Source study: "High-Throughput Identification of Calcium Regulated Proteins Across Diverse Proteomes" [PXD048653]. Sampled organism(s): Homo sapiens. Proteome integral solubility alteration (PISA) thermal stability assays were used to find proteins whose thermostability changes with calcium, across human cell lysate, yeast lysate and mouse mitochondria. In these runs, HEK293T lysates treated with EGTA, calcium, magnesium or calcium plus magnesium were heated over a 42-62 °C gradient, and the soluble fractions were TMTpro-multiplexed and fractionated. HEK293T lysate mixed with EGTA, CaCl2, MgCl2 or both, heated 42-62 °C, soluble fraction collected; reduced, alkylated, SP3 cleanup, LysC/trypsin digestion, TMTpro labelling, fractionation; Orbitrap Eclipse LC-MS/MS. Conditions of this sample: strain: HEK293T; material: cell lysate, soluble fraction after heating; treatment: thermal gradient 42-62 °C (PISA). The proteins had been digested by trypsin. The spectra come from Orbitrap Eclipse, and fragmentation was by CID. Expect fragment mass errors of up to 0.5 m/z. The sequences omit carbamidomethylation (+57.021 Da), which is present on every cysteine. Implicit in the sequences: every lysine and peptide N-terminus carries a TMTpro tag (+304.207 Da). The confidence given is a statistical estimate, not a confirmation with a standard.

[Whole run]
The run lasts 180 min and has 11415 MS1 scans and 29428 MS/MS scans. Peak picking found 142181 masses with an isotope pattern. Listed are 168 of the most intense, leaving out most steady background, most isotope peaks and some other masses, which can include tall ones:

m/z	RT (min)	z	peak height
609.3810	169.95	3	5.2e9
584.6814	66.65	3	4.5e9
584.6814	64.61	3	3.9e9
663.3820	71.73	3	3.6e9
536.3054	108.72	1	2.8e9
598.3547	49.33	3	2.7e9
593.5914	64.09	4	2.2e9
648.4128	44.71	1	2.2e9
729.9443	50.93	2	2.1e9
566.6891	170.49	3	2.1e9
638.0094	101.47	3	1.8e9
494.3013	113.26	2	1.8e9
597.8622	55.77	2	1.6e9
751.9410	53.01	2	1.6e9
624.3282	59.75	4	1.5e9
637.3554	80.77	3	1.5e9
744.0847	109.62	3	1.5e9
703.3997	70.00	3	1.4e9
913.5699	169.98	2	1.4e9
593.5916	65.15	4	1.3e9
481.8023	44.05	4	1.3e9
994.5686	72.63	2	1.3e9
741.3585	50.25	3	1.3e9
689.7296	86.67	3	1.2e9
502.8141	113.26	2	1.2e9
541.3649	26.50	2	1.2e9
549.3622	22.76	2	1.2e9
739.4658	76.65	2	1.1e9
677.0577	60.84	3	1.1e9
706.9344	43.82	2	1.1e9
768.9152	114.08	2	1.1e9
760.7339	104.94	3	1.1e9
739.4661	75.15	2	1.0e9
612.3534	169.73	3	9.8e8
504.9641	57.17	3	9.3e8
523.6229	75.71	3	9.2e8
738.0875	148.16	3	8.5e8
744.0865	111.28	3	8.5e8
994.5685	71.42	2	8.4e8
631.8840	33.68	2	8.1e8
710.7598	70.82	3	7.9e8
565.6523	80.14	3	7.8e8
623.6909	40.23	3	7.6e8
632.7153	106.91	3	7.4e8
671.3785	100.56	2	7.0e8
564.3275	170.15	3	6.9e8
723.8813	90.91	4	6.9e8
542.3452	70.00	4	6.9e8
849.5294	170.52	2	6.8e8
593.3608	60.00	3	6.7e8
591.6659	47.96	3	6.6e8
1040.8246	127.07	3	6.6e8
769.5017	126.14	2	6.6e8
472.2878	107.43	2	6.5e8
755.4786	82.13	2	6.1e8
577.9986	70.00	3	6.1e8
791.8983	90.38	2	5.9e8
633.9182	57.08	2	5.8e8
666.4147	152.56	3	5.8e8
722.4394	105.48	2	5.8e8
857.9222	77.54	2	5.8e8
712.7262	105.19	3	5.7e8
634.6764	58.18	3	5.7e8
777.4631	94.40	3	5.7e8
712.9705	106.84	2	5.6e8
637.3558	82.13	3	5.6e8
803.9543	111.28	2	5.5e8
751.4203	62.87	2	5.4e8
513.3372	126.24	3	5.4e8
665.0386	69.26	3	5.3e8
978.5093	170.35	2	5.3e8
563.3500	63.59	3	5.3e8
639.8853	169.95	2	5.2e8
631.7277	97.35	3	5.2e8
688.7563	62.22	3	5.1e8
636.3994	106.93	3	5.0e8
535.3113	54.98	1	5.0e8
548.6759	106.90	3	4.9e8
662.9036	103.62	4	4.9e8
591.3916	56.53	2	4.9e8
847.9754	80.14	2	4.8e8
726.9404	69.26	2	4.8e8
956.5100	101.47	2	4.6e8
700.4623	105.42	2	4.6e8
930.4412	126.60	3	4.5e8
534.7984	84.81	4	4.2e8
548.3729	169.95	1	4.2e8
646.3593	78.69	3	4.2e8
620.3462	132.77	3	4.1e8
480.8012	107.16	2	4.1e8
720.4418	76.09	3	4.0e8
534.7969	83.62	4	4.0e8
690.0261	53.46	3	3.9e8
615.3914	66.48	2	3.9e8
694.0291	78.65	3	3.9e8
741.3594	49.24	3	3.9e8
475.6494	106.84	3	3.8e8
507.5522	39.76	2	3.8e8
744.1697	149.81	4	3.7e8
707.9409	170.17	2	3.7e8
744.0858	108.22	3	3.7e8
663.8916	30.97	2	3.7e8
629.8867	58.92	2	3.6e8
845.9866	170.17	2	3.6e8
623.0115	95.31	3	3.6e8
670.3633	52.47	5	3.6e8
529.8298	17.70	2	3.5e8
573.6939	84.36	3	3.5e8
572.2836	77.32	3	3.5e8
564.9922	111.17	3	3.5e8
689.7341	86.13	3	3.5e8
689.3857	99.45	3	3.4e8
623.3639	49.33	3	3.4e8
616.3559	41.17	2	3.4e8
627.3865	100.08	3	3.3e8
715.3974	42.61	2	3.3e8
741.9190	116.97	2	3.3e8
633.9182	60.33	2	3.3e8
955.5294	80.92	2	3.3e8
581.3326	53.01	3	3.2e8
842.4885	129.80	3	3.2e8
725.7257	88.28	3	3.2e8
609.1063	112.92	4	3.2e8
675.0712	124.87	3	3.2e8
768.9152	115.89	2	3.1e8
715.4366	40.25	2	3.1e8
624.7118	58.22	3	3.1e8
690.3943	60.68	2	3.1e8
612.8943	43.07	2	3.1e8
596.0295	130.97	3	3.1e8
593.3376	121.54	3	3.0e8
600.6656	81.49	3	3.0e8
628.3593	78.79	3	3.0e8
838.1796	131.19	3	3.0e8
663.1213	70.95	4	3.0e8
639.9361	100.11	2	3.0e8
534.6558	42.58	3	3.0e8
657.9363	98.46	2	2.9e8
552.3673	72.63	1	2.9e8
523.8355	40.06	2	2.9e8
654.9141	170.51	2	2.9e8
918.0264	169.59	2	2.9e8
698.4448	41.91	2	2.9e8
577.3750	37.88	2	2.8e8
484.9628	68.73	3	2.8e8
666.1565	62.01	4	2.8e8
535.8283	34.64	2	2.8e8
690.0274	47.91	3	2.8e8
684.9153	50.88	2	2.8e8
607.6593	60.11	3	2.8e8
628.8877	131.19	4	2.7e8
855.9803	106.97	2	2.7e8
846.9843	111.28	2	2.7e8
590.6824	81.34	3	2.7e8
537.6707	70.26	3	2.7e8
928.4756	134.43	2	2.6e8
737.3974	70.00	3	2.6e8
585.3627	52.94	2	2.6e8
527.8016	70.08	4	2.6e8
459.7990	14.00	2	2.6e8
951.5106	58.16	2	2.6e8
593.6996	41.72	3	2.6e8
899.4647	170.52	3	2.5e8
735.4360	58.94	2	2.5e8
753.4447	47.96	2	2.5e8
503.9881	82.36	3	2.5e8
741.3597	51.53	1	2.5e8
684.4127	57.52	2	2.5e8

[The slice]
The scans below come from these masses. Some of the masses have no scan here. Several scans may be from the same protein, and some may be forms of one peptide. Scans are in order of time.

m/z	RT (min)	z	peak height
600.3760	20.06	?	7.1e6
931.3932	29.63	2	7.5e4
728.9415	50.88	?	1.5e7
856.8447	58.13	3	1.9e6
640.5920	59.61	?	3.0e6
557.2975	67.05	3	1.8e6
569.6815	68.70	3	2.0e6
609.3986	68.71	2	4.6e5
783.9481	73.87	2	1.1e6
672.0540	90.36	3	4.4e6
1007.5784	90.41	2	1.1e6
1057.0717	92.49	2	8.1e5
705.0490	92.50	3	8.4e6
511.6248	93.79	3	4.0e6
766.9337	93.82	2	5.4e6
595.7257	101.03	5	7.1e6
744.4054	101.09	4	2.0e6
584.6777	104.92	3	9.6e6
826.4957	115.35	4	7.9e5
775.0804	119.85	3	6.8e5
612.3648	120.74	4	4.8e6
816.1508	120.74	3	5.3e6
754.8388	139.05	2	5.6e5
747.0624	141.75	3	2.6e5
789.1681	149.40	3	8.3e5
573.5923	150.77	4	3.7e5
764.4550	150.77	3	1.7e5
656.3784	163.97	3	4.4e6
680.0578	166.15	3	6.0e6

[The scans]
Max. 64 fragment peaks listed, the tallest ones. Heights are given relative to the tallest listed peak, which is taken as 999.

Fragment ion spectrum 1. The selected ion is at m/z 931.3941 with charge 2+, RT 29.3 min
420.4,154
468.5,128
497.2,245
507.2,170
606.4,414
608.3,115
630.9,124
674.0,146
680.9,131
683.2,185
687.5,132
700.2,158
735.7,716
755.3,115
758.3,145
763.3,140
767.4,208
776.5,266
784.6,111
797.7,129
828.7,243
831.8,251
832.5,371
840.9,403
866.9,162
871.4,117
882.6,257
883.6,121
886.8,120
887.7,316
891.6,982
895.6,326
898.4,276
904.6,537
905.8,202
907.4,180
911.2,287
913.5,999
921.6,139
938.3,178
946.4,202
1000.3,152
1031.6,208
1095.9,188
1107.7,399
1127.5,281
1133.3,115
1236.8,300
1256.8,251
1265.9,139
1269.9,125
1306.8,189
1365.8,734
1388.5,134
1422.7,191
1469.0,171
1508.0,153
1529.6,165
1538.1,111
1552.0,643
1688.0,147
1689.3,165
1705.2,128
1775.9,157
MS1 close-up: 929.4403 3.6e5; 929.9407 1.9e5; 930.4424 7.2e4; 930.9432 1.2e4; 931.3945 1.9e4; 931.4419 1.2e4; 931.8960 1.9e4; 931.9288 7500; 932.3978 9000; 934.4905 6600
First choice: DSVEGEGEEEGEEY (secure, 99%)
Source protein: Tubulin alpha-1A chain (TUBA1A, Q71U36) (or a close relative)
Marked peaks:
497.2	y_4
755.3	y_6
1127.5	y_10
1256.8	y_11
420.4	b_1
606.4	b_3
735.7	b_4
921.6	b_6
1107.7	b_8
1236.8	b_9
1365.8	b_10
1422.7	b_11
1552.0	b_12

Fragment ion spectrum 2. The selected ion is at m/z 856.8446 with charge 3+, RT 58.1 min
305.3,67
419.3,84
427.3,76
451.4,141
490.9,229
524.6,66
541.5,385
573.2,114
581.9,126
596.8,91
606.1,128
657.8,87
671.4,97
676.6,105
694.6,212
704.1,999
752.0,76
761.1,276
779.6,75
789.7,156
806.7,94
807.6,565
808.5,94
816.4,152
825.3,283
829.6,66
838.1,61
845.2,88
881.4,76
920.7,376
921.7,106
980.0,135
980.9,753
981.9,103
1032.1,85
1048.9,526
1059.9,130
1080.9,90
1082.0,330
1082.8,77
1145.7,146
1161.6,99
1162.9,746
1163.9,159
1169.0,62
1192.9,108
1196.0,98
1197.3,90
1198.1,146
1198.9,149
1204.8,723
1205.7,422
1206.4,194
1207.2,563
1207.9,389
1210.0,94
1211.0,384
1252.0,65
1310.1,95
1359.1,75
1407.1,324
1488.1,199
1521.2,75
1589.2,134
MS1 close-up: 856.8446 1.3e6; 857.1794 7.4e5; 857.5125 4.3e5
First choice: NSSTIIQNPVETPKK (secure, 99%)
Source protein: Coilin (COIL, P38432)
Marked peaks:
980.9	y_3
1082.0	y_4
541.5	y_4^2
1211.0	y_5
606.1	y_5^2
1310.1	y_6
1407.1	y_7
704.1	y_7^2
1521.2	y_8
761.1	y_8^2
825.3	y_9^2
419.3	b_1
694.6	b_4
807.6	b_5
920.7	b_6
1048.9	b_7
1162.9	b_8
581.9	b_8^2
1359.1	b_10
1488.1	b_11
1589.2	b_12
1059.9	b_14^2
1192.9	y_5-H2O
816.4	y_9-H2O^2
980.0	y_12-H2O^2
676.6	b_4-H2O
789.7	b_5-H2O
573.2	b_8-H2O^2
671.4	b_10-H2O^2
779.6	a_5
808.5	b_5 13C
921.7	b_6 13C
981.9	y_3 13C
1082.8	y_4 13C
1163.9	b_8 13C

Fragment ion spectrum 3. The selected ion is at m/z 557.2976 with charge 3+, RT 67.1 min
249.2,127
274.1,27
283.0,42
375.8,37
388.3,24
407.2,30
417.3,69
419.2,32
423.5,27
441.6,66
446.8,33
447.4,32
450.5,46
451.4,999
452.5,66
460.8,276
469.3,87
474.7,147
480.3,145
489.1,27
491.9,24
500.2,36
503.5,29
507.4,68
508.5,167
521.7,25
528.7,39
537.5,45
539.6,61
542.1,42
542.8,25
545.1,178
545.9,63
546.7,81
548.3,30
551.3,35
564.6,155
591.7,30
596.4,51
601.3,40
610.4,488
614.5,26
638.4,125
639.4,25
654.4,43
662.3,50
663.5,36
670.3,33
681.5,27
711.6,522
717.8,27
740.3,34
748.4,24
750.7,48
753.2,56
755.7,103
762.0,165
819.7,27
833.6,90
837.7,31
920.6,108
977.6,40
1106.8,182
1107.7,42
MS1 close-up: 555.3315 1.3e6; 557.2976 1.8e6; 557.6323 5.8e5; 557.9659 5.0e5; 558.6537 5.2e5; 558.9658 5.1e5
First choice: SM(+15.99)MYSGELK (probable, 85%)
Marked peaks:
451.4	y_1
564.6	y_2
750.7	y_4
837.7	y_5
539.6	b_2
833.6	b_4
920.6	b_5
460.8	b_5^2
977.6	b_6
1106.8	b_7
610.4	b_8^2
546.7	y_2-H2O
480.3	b_6-H2O^2
545.1	b_7-H2O^2
452.5	y_1 13C
1107.7	b_7 13C

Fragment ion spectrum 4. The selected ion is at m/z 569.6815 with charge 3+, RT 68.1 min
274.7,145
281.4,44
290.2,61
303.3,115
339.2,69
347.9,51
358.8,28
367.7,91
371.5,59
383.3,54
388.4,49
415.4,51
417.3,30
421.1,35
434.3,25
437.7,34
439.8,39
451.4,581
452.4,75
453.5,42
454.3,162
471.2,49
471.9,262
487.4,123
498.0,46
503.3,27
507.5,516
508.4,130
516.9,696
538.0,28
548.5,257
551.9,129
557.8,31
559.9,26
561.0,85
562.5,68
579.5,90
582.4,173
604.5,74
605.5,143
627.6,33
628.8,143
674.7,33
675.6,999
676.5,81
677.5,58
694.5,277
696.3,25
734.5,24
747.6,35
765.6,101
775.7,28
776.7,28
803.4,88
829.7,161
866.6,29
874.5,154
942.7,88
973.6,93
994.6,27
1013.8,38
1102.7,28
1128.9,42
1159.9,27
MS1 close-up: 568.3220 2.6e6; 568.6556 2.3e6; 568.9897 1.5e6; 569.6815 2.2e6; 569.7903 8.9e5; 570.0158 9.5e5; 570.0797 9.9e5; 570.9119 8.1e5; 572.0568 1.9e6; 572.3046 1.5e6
First choice: ISVAPGLADQK (secure, 99%)
Source protein: Centrosome-associated protein ALMS1 (ALMS1, Q8TCU4)
Marked peaks:
451.4	y_1
579.5	y_2
694.5	y_3
347.9	y_3^2
765.6	y_4
383.3	y_4^2
439.8	y_5^2
516.9	y_7^2
604.5	b_3
675.6	b_4
829.7	b_6
415.4	b_6^2
942.7	b_7
471.9	b_7^2
1013.8	b_8
507.5	b_8^2
562.5	y_2-NH3
747.6	y_4-H2O
487.4	b_2-H2O
452.4	y_1 13C

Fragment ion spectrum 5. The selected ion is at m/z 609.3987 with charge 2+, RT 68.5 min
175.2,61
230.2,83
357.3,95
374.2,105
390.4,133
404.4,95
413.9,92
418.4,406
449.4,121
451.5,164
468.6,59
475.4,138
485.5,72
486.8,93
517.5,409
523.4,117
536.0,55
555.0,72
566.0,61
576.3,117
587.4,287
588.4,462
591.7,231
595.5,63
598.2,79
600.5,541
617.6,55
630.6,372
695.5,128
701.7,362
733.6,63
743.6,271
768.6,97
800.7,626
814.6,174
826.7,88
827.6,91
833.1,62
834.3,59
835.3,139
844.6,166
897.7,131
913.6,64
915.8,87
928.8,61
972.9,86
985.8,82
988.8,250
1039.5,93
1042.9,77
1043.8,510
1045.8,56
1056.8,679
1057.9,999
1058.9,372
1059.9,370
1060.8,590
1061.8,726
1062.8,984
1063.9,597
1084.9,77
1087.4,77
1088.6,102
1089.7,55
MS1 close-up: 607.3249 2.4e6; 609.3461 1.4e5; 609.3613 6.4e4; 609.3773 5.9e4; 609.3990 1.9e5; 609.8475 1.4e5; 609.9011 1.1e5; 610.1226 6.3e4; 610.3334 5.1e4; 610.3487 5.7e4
First choice: LVIITAGAR (secure, 99%)
Source protein: L-lactate dehydrogenase A chain (LDHA, P00338) (or a close relative)
Marked peaks:
175.2	y_1
374.2	y_4
475.4	y_5
588.4	y_6
701.7	y_7
800.7	y_8
418.4	b_1
517.5	b_2
630.6	b_3
743.6	b_4
844.6	b_5
915.8	b_6
972.9	b_7
1043.8	b_8
357.3	y_4-NH3
826.7	b_5-H2O
897.7	b_6-H2O
390.4	a_1
600.5	p-H2O^2

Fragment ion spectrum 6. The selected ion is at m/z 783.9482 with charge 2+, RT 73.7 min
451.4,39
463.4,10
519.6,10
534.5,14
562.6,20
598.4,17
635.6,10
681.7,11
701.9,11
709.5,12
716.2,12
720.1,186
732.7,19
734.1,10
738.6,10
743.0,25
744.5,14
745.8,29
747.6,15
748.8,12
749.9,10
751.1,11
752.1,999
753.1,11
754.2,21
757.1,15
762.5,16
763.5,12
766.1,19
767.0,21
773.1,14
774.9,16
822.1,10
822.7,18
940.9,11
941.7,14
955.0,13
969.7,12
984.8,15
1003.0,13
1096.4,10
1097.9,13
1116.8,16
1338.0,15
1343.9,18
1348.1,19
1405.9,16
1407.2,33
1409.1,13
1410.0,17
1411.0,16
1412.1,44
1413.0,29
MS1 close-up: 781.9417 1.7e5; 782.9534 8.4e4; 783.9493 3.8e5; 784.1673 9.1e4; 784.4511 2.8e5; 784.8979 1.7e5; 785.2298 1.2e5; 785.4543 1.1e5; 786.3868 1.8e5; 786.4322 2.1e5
First choice: ASVM(+15.99)LFM(+15.99)K (probable, 90%)
Source protein: Glutaredoxin-3 (GLRX3, O76003)
Marked peaks:
451.4	y_1
745.8	y_3

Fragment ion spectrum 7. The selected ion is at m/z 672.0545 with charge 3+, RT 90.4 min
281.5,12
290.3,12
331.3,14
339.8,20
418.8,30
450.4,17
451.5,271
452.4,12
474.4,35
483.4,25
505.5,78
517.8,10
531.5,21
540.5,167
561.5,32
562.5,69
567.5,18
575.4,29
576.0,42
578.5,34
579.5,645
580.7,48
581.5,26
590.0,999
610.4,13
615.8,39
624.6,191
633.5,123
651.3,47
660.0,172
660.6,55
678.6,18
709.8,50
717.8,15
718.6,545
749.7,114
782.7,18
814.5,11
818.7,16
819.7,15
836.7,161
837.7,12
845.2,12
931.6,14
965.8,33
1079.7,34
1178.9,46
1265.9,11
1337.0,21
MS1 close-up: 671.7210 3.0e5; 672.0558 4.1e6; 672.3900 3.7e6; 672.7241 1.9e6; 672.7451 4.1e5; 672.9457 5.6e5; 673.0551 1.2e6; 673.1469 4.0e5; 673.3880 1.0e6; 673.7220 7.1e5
First choice: SLPFSENVSAVQK (secure, 99%)
Source protein: Serine/threonine-protein kinase N2 (PKN2, Q16513)
Marked peaks:
451.5	y_1
579.5	y_2
678.6	y_3
339.8	y_3^2
836.7	y_5
505.5	b_2
965.8	b_6
483.4	b_6^2
1079.7	b_7
540.5	b_7^2
1337.0	b_10
718.6	b_11^2
561.5	y_2-H2O
562.5	y_2-NH3
474.4	b_6-H2O^2
531.5	b_7-H2O^2
660.0	b_10-H2O^2
590.0	y_8^2 or b_8^2
624.6	b_9-H2O^2 or y_9-H2O^2
633.5	y_9^2 or b_9^2
749.7	y_4 or b_4
452.4	y_1 13C
580.7	y_2 13C
837.7	y_5 13C

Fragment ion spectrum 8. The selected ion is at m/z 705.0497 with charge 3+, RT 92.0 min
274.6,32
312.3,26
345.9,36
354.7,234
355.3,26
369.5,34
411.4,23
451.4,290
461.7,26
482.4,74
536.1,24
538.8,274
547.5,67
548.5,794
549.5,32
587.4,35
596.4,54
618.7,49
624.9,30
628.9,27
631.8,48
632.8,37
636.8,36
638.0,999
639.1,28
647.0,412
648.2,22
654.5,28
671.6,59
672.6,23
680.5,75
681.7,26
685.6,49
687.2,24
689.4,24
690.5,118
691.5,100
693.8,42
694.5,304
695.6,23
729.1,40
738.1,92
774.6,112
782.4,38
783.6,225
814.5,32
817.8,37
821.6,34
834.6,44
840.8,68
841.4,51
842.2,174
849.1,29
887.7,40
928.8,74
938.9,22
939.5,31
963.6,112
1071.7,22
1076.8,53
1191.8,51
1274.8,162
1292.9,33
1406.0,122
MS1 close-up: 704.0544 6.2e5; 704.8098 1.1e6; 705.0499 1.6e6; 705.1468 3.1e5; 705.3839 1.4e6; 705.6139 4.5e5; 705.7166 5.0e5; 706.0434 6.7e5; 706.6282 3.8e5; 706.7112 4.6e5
First choice: LEASEELDTICPK (secure, 99%)
Source protein: Glutaredoxin-3 (GLRX3, O76003)
Marked peaks:
451.4	y_1
548.5	y_2
354.7	y_3^2
821.6	y_4
411.4	y_4^2
547.5	b_2
618.7	b_3
834.6	b_5
963.6	b_6
482.4	b_6^2
1076.8	b_7
538.8	b_7^2
1191.8	b_8
596.4	b_8^2
1292.9	b_9
647.0	b_9^2
1406.0	b_10
783.6	b_11^2
690.5	y_3-H2O
587.4	b_8-H2O^2
1274.8	b_9-H2O
638.0	b_9-H2O^2
694.5	b_10-H2O^2
774.6	b_11-H2O^2
549.5	y_2 13C

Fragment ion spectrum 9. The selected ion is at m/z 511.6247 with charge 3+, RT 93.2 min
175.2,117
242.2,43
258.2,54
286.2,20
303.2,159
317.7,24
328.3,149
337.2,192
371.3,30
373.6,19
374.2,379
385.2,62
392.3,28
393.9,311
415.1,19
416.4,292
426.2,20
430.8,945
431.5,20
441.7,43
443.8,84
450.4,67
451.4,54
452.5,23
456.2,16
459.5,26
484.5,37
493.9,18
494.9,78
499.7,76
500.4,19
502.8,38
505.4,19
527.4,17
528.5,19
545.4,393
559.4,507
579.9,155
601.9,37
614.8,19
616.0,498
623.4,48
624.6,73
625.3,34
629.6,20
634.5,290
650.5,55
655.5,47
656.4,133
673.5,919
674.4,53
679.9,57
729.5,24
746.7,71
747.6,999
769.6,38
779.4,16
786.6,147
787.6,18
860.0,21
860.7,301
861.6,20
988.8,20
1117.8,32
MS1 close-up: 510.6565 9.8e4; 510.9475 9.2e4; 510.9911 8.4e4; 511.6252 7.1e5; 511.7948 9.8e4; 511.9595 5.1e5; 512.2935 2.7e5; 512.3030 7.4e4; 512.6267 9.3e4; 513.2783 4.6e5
First choice: AEELIQEIQR (secure, 99%)
Source protein: Rab GTPase-binding effector protein 2 (RABEP2, Q9H5N1)
Marked peaks:
175.2	y_1
303.2	y_2
416.4	y_3
545.4	y_4
673.5	y_5
337.2	y_5^2
786.6	y_6
393.9	y_6^2
450.4	y_7^2
505.4	b_2
634.5	b_3
747.6	b_4
860.7	b_5
430.8	b_5^2
988.8	b_6
494.9	b_6^2
1117.8	b_7
559.4	b_7^2
616.0	b_8^2
679.9	b_9^2
286.2	y_2-NH3
655.5	y_5-H2O
656.4	y_5-NH3
328.3	y_5-H2O^2
729.5	b_4-H2O
674.4	y_5 13C
787.6	y_6 13C
861.6	b_5 13C

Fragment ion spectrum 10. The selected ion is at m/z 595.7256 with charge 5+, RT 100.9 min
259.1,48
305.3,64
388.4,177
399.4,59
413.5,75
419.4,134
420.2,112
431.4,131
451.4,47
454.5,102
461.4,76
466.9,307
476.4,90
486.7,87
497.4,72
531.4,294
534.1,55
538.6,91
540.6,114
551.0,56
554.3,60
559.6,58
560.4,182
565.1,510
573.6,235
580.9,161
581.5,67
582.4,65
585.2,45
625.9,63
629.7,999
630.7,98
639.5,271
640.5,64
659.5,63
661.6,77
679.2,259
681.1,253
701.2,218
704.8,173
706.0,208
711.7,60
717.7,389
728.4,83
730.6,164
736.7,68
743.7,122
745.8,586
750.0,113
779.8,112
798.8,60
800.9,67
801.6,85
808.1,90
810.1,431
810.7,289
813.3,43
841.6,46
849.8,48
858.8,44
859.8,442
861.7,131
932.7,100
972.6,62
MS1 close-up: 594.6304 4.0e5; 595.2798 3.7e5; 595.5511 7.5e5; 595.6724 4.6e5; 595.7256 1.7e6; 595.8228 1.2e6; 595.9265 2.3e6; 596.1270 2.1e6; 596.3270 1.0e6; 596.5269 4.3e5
First choice: NYGWKVEETVKHDWDR (secure, 99%)
Source protein: Thioredoxin reductase 1, cytoplasmic (TXNRD1, Q16881)
Marked peaks:
476.4	y_3
728.4	y_5
580.9	y_6^2
681.1	y_8^2
454.5	y_8^3
745.8	y_9^2
810.1	y_10^2
540.6	y_10^3
859.8	y_11^2
573.6	y_11^3
717.7	y_12^3
779.8	y_13^3
419.4	b_1
639.5	b_3
629.7	b_5^2
679.2	b_6^2
808.1	b_8^2
750.0	b_11^3
554.3	a_2
640.5	b_3 13C

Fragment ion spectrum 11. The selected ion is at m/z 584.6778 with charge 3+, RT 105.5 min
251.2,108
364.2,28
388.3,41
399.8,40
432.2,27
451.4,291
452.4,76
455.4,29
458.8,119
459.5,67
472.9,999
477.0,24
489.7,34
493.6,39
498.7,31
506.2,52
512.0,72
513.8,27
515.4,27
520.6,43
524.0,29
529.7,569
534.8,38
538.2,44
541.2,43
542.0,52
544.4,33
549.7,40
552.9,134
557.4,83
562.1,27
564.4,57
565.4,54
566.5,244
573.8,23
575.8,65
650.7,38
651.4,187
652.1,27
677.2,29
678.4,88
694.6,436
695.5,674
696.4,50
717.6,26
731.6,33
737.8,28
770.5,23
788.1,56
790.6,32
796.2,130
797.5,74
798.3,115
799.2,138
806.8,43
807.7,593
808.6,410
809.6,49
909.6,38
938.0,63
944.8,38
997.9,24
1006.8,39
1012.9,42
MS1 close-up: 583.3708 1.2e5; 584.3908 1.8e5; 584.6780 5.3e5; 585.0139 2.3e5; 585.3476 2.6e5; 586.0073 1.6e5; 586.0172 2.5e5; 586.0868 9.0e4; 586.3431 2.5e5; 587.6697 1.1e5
First choice: FLELHLEDK (secure, 99%)
Source protein: Diphthine--ammonia ligase (DPH6, Q7L8W6)
Marked peaks:
451.4	y_1
566.5	y_2
695.5	y_3
694.6	b_3
807.7	b_4
944.8	b_5
472.9	b_5^2
529.7	b_6^2
678.4	y_3-NH3
696.4	y_3 13C

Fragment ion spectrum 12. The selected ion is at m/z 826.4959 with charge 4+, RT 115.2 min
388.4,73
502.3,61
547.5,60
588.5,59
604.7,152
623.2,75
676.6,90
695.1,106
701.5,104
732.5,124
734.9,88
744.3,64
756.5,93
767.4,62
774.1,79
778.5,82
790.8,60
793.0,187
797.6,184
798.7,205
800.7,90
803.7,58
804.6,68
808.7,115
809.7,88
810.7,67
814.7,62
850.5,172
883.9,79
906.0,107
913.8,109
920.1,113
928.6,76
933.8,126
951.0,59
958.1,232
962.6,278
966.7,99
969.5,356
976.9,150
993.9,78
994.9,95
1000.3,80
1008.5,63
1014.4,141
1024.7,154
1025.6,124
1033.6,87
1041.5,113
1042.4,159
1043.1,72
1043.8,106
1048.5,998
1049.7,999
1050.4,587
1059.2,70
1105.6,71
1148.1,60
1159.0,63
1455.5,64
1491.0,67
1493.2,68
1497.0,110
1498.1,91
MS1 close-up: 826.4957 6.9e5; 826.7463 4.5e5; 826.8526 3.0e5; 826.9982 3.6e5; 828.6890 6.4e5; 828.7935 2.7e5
First choice: IVSGKDYNVTANSKLVIITAGAR (secure, 99%)
Source protein: L-lactate dehydrogenase A chain (LDHA, P00338)
Marked peaks:
588.5	y_6
701.5	y_7
913.8	y_9
774.1	y_12^2
966.7	y_16^2
1048.5	y_17^2
1105.6	y_18^2
962.6	y_22^3
547.5	b_5^2
793.0	b_9^2
797.6	b_14^3
906.0	b_17^3
1043.8	b_22^3
800.7	y_8 or y_13-H2O^2

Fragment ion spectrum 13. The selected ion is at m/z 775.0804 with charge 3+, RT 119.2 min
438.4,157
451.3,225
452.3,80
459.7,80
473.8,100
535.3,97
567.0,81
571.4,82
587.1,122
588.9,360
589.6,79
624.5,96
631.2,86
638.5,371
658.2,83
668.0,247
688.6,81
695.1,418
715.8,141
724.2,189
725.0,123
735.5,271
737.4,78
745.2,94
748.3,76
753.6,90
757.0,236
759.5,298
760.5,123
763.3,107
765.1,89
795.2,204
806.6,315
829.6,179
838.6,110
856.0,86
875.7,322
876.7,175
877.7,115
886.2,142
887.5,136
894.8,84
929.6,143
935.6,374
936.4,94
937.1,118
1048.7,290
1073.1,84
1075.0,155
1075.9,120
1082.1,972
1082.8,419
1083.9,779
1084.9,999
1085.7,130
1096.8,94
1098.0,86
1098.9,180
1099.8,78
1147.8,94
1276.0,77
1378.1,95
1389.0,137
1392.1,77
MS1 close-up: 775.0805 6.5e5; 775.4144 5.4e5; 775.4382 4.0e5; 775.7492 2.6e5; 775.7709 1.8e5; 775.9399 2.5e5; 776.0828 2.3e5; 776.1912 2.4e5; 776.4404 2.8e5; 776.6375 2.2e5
First choice: VQREETEVLEASLCSLR (secure, 98%)
Source protein: Rab GTPase-binding effector protein 2 (RABEP2, Q9H5N1)
Marked peaks:
535.3	y_4
735.5	y_6
806.6	y_7
935.6	y_8
1048.7	y_9
1147.8	y_10
688.6	b_3
473.8	b_5^2
588.9	b_7^2
1276.0	b_8
638.5	b_8^2
1389.0	b_9
695.1	b_9^2
759.5	b_10^2
795.2	b_11^2
838.6	b_12^2
1075.0	b_16^2
929.6	b_5-NH3
829.6	b_12-H2O^2
886.2	b_13-H2O^2
936.4	y_8 13C

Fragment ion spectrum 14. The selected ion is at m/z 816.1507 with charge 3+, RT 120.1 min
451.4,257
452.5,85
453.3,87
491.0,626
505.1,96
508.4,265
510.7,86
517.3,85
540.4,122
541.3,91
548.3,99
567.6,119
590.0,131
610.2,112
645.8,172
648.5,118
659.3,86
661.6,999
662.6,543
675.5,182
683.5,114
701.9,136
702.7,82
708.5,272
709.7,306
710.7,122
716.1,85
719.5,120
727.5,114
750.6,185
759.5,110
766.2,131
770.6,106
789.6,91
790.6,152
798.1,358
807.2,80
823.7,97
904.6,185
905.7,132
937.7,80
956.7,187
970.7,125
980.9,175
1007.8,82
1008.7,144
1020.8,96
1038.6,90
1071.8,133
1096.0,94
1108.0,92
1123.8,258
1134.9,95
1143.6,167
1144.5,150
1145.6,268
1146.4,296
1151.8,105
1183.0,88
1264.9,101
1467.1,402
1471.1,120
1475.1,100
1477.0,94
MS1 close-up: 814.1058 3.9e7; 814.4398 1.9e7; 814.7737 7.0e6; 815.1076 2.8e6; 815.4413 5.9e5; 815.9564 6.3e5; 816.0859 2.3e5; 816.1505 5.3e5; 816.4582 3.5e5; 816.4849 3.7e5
First choice: EVGEAFTILSDPKK (secure, 99%)
Source protein: DnaJ homolog subfamily C member 7 (DNAJC7, Q99615)
Marked peaks:
451.4	y_1
980.9	y_3
491.0	y_3^2
1096.0	y_4
1183.0	y_5
719.5	b_4
790.6	b_5
937.7	b_6
1038.6	b_7
1151.8	b_8
1264.9	b_9
1467.1	b_11
452.5	y_1 13C

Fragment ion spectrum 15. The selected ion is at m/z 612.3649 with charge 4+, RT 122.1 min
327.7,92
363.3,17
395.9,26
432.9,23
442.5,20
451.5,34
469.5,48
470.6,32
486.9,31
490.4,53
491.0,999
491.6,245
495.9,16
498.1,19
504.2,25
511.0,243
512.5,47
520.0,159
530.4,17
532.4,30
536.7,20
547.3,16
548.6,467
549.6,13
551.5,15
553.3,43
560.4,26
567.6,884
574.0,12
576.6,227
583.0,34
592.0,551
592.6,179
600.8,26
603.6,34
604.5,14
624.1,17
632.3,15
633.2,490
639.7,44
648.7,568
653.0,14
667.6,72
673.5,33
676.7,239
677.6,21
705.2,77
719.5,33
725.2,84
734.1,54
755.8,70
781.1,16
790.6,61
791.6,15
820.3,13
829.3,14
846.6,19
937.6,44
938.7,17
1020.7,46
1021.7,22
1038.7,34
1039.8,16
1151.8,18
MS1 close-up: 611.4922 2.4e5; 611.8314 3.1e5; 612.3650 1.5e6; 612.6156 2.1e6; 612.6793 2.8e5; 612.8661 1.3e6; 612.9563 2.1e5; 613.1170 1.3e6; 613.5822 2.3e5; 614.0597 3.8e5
The same neutral mass as scan 14, at another charge, but 2 min later. Recurring here: that scan's b_4, b_5, b_6, b_7, y_1 and y_3^2.
First choice: EVGEAFTILSDPKK (secure, 99%)
Source protein: DnaJ homolog subfamily C member 7 (DNAJC7, Q99615)
Marked peaks:
451.5	y_1
491.0	y_3^2
548.6	y_4^2
592.0	y_5^2
648.7	y_6^2
705.2	y_7^2
719.5	b_4
790.6	b_5
937.6	b_6
1038.7	b_7
520.0	b_7^2
576.6	b_8^2
633.2	b_9^2
676.7	b_10^2
734.1	b_11^2
511.0	b_7-H2O^2
567.6	b_8-H2O^2
725.2	b_11-H2O^2
791.6	b_5 13C
938.7	b_6 13C
1039.8	b_7 13C

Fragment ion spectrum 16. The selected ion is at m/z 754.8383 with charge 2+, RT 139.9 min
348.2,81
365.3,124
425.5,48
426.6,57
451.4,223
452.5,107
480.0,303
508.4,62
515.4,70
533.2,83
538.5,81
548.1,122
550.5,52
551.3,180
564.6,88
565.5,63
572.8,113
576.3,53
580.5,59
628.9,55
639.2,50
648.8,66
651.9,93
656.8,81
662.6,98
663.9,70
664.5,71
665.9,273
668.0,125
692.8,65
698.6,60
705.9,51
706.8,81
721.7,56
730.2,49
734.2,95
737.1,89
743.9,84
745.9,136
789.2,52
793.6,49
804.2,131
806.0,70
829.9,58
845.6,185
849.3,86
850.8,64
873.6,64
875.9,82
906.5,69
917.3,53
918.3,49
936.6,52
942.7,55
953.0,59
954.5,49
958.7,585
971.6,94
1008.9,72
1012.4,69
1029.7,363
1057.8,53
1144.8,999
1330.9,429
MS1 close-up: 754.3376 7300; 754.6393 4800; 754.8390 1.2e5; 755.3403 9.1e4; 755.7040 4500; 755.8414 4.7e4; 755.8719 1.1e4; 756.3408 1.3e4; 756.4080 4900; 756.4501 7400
First choice: DFDYIADWC (secure, 99%)
Source protein: Serine/threonine-protein kinase N2 (PKN2, Q16513)
Marked peaks:
365.3	y_2
480.0	y_3
551.3	y_4
942.7	y_7
845.6	b_4
958.7	b_5
1029.7	b_6
1144.8	b_7
1330.9	b_8
745.9	p-H2O^2

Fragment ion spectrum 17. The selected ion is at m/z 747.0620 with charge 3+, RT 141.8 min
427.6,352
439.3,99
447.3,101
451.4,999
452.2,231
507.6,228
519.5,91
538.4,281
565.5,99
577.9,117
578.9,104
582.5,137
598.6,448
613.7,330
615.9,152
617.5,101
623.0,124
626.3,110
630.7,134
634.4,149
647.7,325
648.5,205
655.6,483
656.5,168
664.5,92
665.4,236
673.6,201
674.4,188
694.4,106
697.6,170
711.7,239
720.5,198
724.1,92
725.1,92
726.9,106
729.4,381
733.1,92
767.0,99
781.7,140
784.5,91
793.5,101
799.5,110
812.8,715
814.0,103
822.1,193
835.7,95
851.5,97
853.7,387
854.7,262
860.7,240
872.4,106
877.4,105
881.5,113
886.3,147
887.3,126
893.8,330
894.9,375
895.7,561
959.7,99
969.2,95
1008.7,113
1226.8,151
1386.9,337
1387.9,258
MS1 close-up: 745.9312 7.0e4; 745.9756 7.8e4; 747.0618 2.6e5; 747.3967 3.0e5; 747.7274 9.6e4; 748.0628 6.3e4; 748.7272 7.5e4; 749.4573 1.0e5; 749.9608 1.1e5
First choice: TIQFVDW(+31.99)CPTGFK (probable, 90%)
Source protein: Tubulin alpha-1A chain (TUBA1A, Q71U36) (or a close relative)
Marked peaks:
451.4	y_1
598.6	y_2
655.6	y_3
853.7	y_5
427.6	y_5^2
507.6	y_6^2
519.5	b_2
647.7	b_3
893.8	b_5
1008.7	b_6
1226.8	b_7
1386.9	b_8
894.9	b_12^2
835.7	y_5-H2O
812.8	b_11-H2O^2
886.3	b_12-H2O^2
656.5	y_3 13C
854.7	y_5 13C
1387.9	b_8 13C

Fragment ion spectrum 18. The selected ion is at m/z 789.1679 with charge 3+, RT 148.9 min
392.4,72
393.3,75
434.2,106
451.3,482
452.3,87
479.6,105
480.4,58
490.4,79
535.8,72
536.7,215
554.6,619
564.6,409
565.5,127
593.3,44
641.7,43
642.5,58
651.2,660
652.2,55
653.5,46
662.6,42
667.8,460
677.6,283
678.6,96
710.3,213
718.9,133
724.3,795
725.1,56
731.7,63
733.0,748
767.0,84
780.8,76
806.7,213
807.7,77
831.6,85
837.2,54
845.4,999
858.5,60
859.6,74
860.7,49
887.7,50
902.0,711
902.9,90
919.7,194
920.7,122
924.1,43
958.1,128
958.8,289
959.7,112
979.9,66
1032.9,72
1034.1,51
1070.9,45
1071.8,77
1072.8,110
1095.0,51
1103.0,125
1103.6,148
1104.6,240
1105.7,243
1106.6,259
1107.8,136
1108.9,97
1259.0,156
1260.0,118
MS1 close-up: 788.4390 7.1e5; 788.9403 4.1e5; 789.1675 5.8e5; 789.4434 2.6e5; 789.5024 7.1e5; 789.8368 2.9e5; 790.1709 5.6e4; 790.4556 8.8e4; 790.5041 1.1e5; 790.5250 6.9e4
First choice: EKIQPEILELIK (secure, 99%)
Source protein: Engulfment and cell motility protein 2 (ELMO2, Q96JJ3) (or a close relative)
Marked peaks:
451.3	y_1
564.6	y_2
677.6	y_3
806.7	y_4
919.7	y_5
1032.9	y_6
1259.0	y_8
490.4	b_3^2
554.6	b_4^2
667.8	b_6^2
724.3	b_7^2
780.8	b_8^2
845.4	b_9^2
902.0	b_10^2
452.3	y_1 13C
565.5	y_2 13C
678.6	y_3 13C
807.7	y_4 13C
920.7	y_5 13C
1034.1	y_6 13C
1260.0	y_8 13C

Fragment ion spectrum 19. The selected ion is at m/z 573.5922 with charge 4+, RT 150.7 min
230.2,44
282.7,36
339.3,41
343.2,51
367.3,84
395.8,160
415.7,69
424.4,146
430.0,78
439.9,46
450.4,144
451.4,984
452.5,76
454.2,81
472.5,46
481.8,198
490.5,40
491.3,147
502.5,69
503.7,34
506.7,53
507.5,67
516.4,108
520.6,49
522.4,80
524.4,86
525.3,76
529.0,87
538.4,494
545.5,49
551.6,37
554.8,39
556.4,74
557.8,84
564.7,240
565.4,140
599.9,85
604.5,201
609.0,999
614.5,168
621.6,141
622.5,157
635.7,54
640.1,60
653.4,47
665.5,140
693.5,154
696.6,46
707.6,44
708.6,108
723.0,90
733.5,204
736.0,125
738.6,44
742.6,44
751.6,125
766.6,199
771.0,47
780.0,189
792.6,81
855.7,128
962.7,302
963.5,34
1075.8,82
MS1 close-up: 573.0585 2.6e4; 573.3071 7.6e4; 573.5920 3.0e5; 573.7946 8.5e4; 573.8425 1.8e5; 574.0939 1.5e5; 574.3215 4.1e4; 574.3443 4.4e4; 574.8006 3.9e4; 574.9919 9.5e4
First choice: SVLEGGDIPLQGLSGLK (secure, 99%)
Source protein: Sorbin and SH3 domain-containing protein 1 (SORBS1, Q9BX66)
Marked peaks:
451.4	y_1
564.7	y_2
621.6	y_3
708.6	y_4
439.9	y_6^2
609.0	y_9^2
665.5	y_10^2
723.0	y_11^2
751.6	y_12^2
780.0	y_13^2
491.3	b_2
604.5	b_3
733.5	b_4
962.7	b_7
1075.8	b_8
538.4	b_8^2
707.6	b_11^2
736.0	b_12^2
792.6	b_13^2
855.7	b_15-H2O^2
452.5	y_1 13C
963.5	b_7 13C

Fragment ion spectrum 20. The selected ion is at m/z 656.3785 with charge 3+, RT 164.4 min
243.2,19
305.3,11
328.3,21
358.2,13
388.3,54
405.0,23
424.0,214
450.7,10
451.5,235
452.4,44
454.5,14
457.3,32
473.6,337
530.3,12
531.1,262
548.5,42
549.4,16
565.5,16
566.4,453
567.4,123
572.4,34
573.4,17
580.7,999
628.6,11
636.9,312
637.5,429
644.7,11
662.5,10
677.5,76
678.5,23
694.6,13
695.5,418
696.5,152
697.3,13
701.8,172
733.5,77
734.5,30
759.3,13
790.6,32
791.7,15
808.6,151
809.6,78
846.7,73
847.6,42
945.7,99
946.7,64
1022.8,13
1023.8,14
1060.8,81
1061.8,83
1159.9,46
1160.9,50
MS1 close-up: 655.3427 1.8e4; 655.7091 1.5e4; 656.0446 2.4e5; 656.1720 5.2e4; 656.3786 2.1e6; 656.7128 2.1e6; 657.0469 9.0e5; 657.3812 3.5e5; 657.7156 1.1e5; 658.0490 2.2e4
First choice: DELALVDVLEDK (uncertain, 60%); DELALVDVIEDK (uncertain, 40%)
Source protein: L-lactate dehydrogenase A chain (LDHA, P00338) (or a close relative)
Marked peaks for the first candidate:
451.5	y_1
566.4	y_2
695.5	y_3
808.6	y_4
405.0	y_4^2
662.5	b_3
733.5	b_4
846.7	b_5
424.0	b_5^2
945.7	b_6
473.6	b_6^2
1060.8	b_7
531.1	b_7^2
1159.9	b_8
580.7	b_8^2
636.9	b_9^2
548.5	y_2-H2O
677.5	y_3-H2O
790.6	y_4-H2O
701.8	b_10^2 or y_10-NH3^2
452.4	y_1 13C
567.4	y_2 13C
696.5	y_3 13C
734.5	b_4 13C
791.7	y_4-H2O 13C
809.6	y_4 13C
847.6	b_5 13C
946.7	b_6 13C

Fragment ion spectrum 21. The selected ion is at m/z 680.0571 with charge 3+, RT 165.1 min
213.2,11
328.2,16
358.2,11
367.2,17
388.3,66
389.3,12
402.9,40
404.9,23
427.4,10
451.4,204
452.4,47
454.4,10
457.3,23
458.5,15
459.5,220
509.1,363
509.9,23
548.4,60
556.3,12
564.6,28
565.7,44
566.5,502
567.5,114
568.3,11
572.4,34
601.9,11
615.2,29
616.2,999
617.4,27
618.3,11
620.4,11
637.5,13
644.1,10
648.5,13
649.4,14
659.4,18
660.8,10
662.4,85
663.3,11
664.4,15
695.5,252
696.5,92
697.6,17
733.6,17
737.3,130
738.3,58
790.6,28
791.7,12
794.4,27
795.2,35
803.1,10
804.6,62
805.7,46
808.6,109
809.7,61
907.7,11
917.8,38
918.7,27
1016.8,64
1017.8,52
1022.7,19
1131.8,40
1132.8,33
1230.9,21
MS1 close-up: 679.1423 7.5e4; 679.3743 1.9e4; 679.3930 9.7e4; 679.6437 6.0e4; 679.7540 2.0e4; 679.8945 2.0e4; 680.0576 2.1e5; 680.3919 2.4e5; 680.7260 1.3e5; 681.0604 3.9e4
First choice: ADELALVDVLEDK (uncertain, 60%); ADELALVDVIEDK (uncertain, 40%)
Source protein: L-lactate dehydrogenase A chain (LDHA, P00338) (or a close relative)
Marked peaks for the first candidate:
451.4	y_1
566.5	y_2
695.5	y_3
808.6	y_4
404.9	y_4^2
1022.7	y_6
804.6	b_5
917.8	b_6
459.5	b_6^2
1016.8	b_7
509.1	b_7^2
1131.8	b_8
1230.9	b_9
616.2	b_9^2
737.3	b_11^2
548.4	y_2-H2O
790.6	y_4-H2O
452.4	y_1 13C
567.5	y_2 13C
696.5	y_3 13C
791.7	y_4-H2O 13C
809.7	y_4 13C
918.7	b_6 13C
1017.8	b_7 13C
1132.8	b_8 13C

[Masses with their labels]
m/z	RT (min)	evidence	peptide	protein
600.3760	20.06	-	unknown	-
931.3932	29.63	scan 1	DSVEGEGEEEGEEY	TUBA1A (or a close relative)
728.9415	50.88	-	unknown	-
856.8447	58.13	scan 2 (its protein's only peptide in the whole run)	NSSTIIQNPVETPKK	COIL (rests on one peptide)
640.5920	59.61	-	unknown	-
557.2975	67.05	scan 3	SM(+15.99)MYSGELK	-
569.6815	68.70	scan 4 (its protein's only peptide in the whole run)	ISVAPGLADQK	ALMS1 (rests on one peptide)
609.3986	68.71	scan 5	LVIITAGAR	LDHA (or a close relative)
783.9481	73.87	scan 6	ASVM(+15.99)LFM(+15.99)K	GLRX3
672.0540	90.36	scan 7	SLPFSENVSAVQK	PKN2
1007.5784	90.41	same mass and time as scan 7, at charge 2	SLPFSENVSAVQK	PKN2
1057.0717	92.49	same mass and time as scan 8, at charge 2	LEASEELDTICPK	GLRX3
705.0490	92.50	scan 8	LEASEELDTICPK	GLRX3
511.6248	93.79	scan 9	AEELIQEIQR	RABEP2
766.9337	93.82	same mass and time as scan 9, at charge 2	AEELIQEIQR	RABEP2
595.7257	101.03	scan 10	NYGWKVEETVKHDWDR	TXNRD1
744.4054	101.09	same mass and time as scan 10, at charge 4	NYGWKVEETVKHDWDR	TXNRD1
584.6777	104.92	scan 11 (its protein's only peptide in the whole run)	FLELHLEDK	DPH6 (rests on one peptide)
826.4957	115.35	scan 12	IVSGKDYNVTANSKLVIITAGAR	LDHA
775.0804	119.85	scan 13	VQREETEVLEASLCSLR	RABEP2
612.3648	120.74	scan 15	EVGEAFTILSDPKK	DNAJC7
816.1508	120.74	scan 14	EVGEAFTILSDPKK	DNAJC7
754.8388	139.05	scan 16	DFDYIADWC	PKN2
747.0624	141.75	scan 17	TIQFVDW(+31.99)CPTGFK	TUBA1A (or a close relative)
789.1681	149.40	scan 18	EKIQPEILELIK	ELMO2 (or a close relative)
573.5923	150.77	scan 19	SVLEGGDIPLQGLSGLK	SORBS1
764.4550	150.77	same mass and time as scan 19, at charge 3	SVLEGGDIPLQGLSGLK	SORBS1
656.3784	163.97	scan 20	DELALVDVLEDK (I or L uncertain)	LDHA (or a close relative)
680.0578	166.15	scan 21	ADELALVDVLEDK (I or L uncertain)	LDHA (or a close relative)

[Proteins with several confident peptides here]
- Scans 1 and 17: 2 peptides of Tubulin alpha-1A chain (TUBA1A, Q71U36). These scans cover residues 340-352 and 438-451 of its 451 residues. Each could also come from a close relative.
- Scans 5, 12, 20 and 21: 4 peptides of L-lactate dehydrogenase A chain (LDHA, P00338). These scans cover residues 45-57 and 77-99 of its 332 residues. 3 of the peptides could also come from a close relative.
- Scans 6 and 8: 2 peptides of Glutaredoxin-3 (GLRX3, O76003). These scans cover residues 219-231 and 246-253 of its 335 residues.
- Scans 7 and 16: 2 peptides of Serine/threonine-protein kinase N2 (PKN2, Q16513). These scans cover residues 21-33 and 976-984 of its 984 residues.
- Scans 9 and 13: 2 peptides of Rab GTPase-binding effector protein 2 (RABEP2, Q9H5N1). These scans cover residues 173-182 and 469-485 of its 569 residues.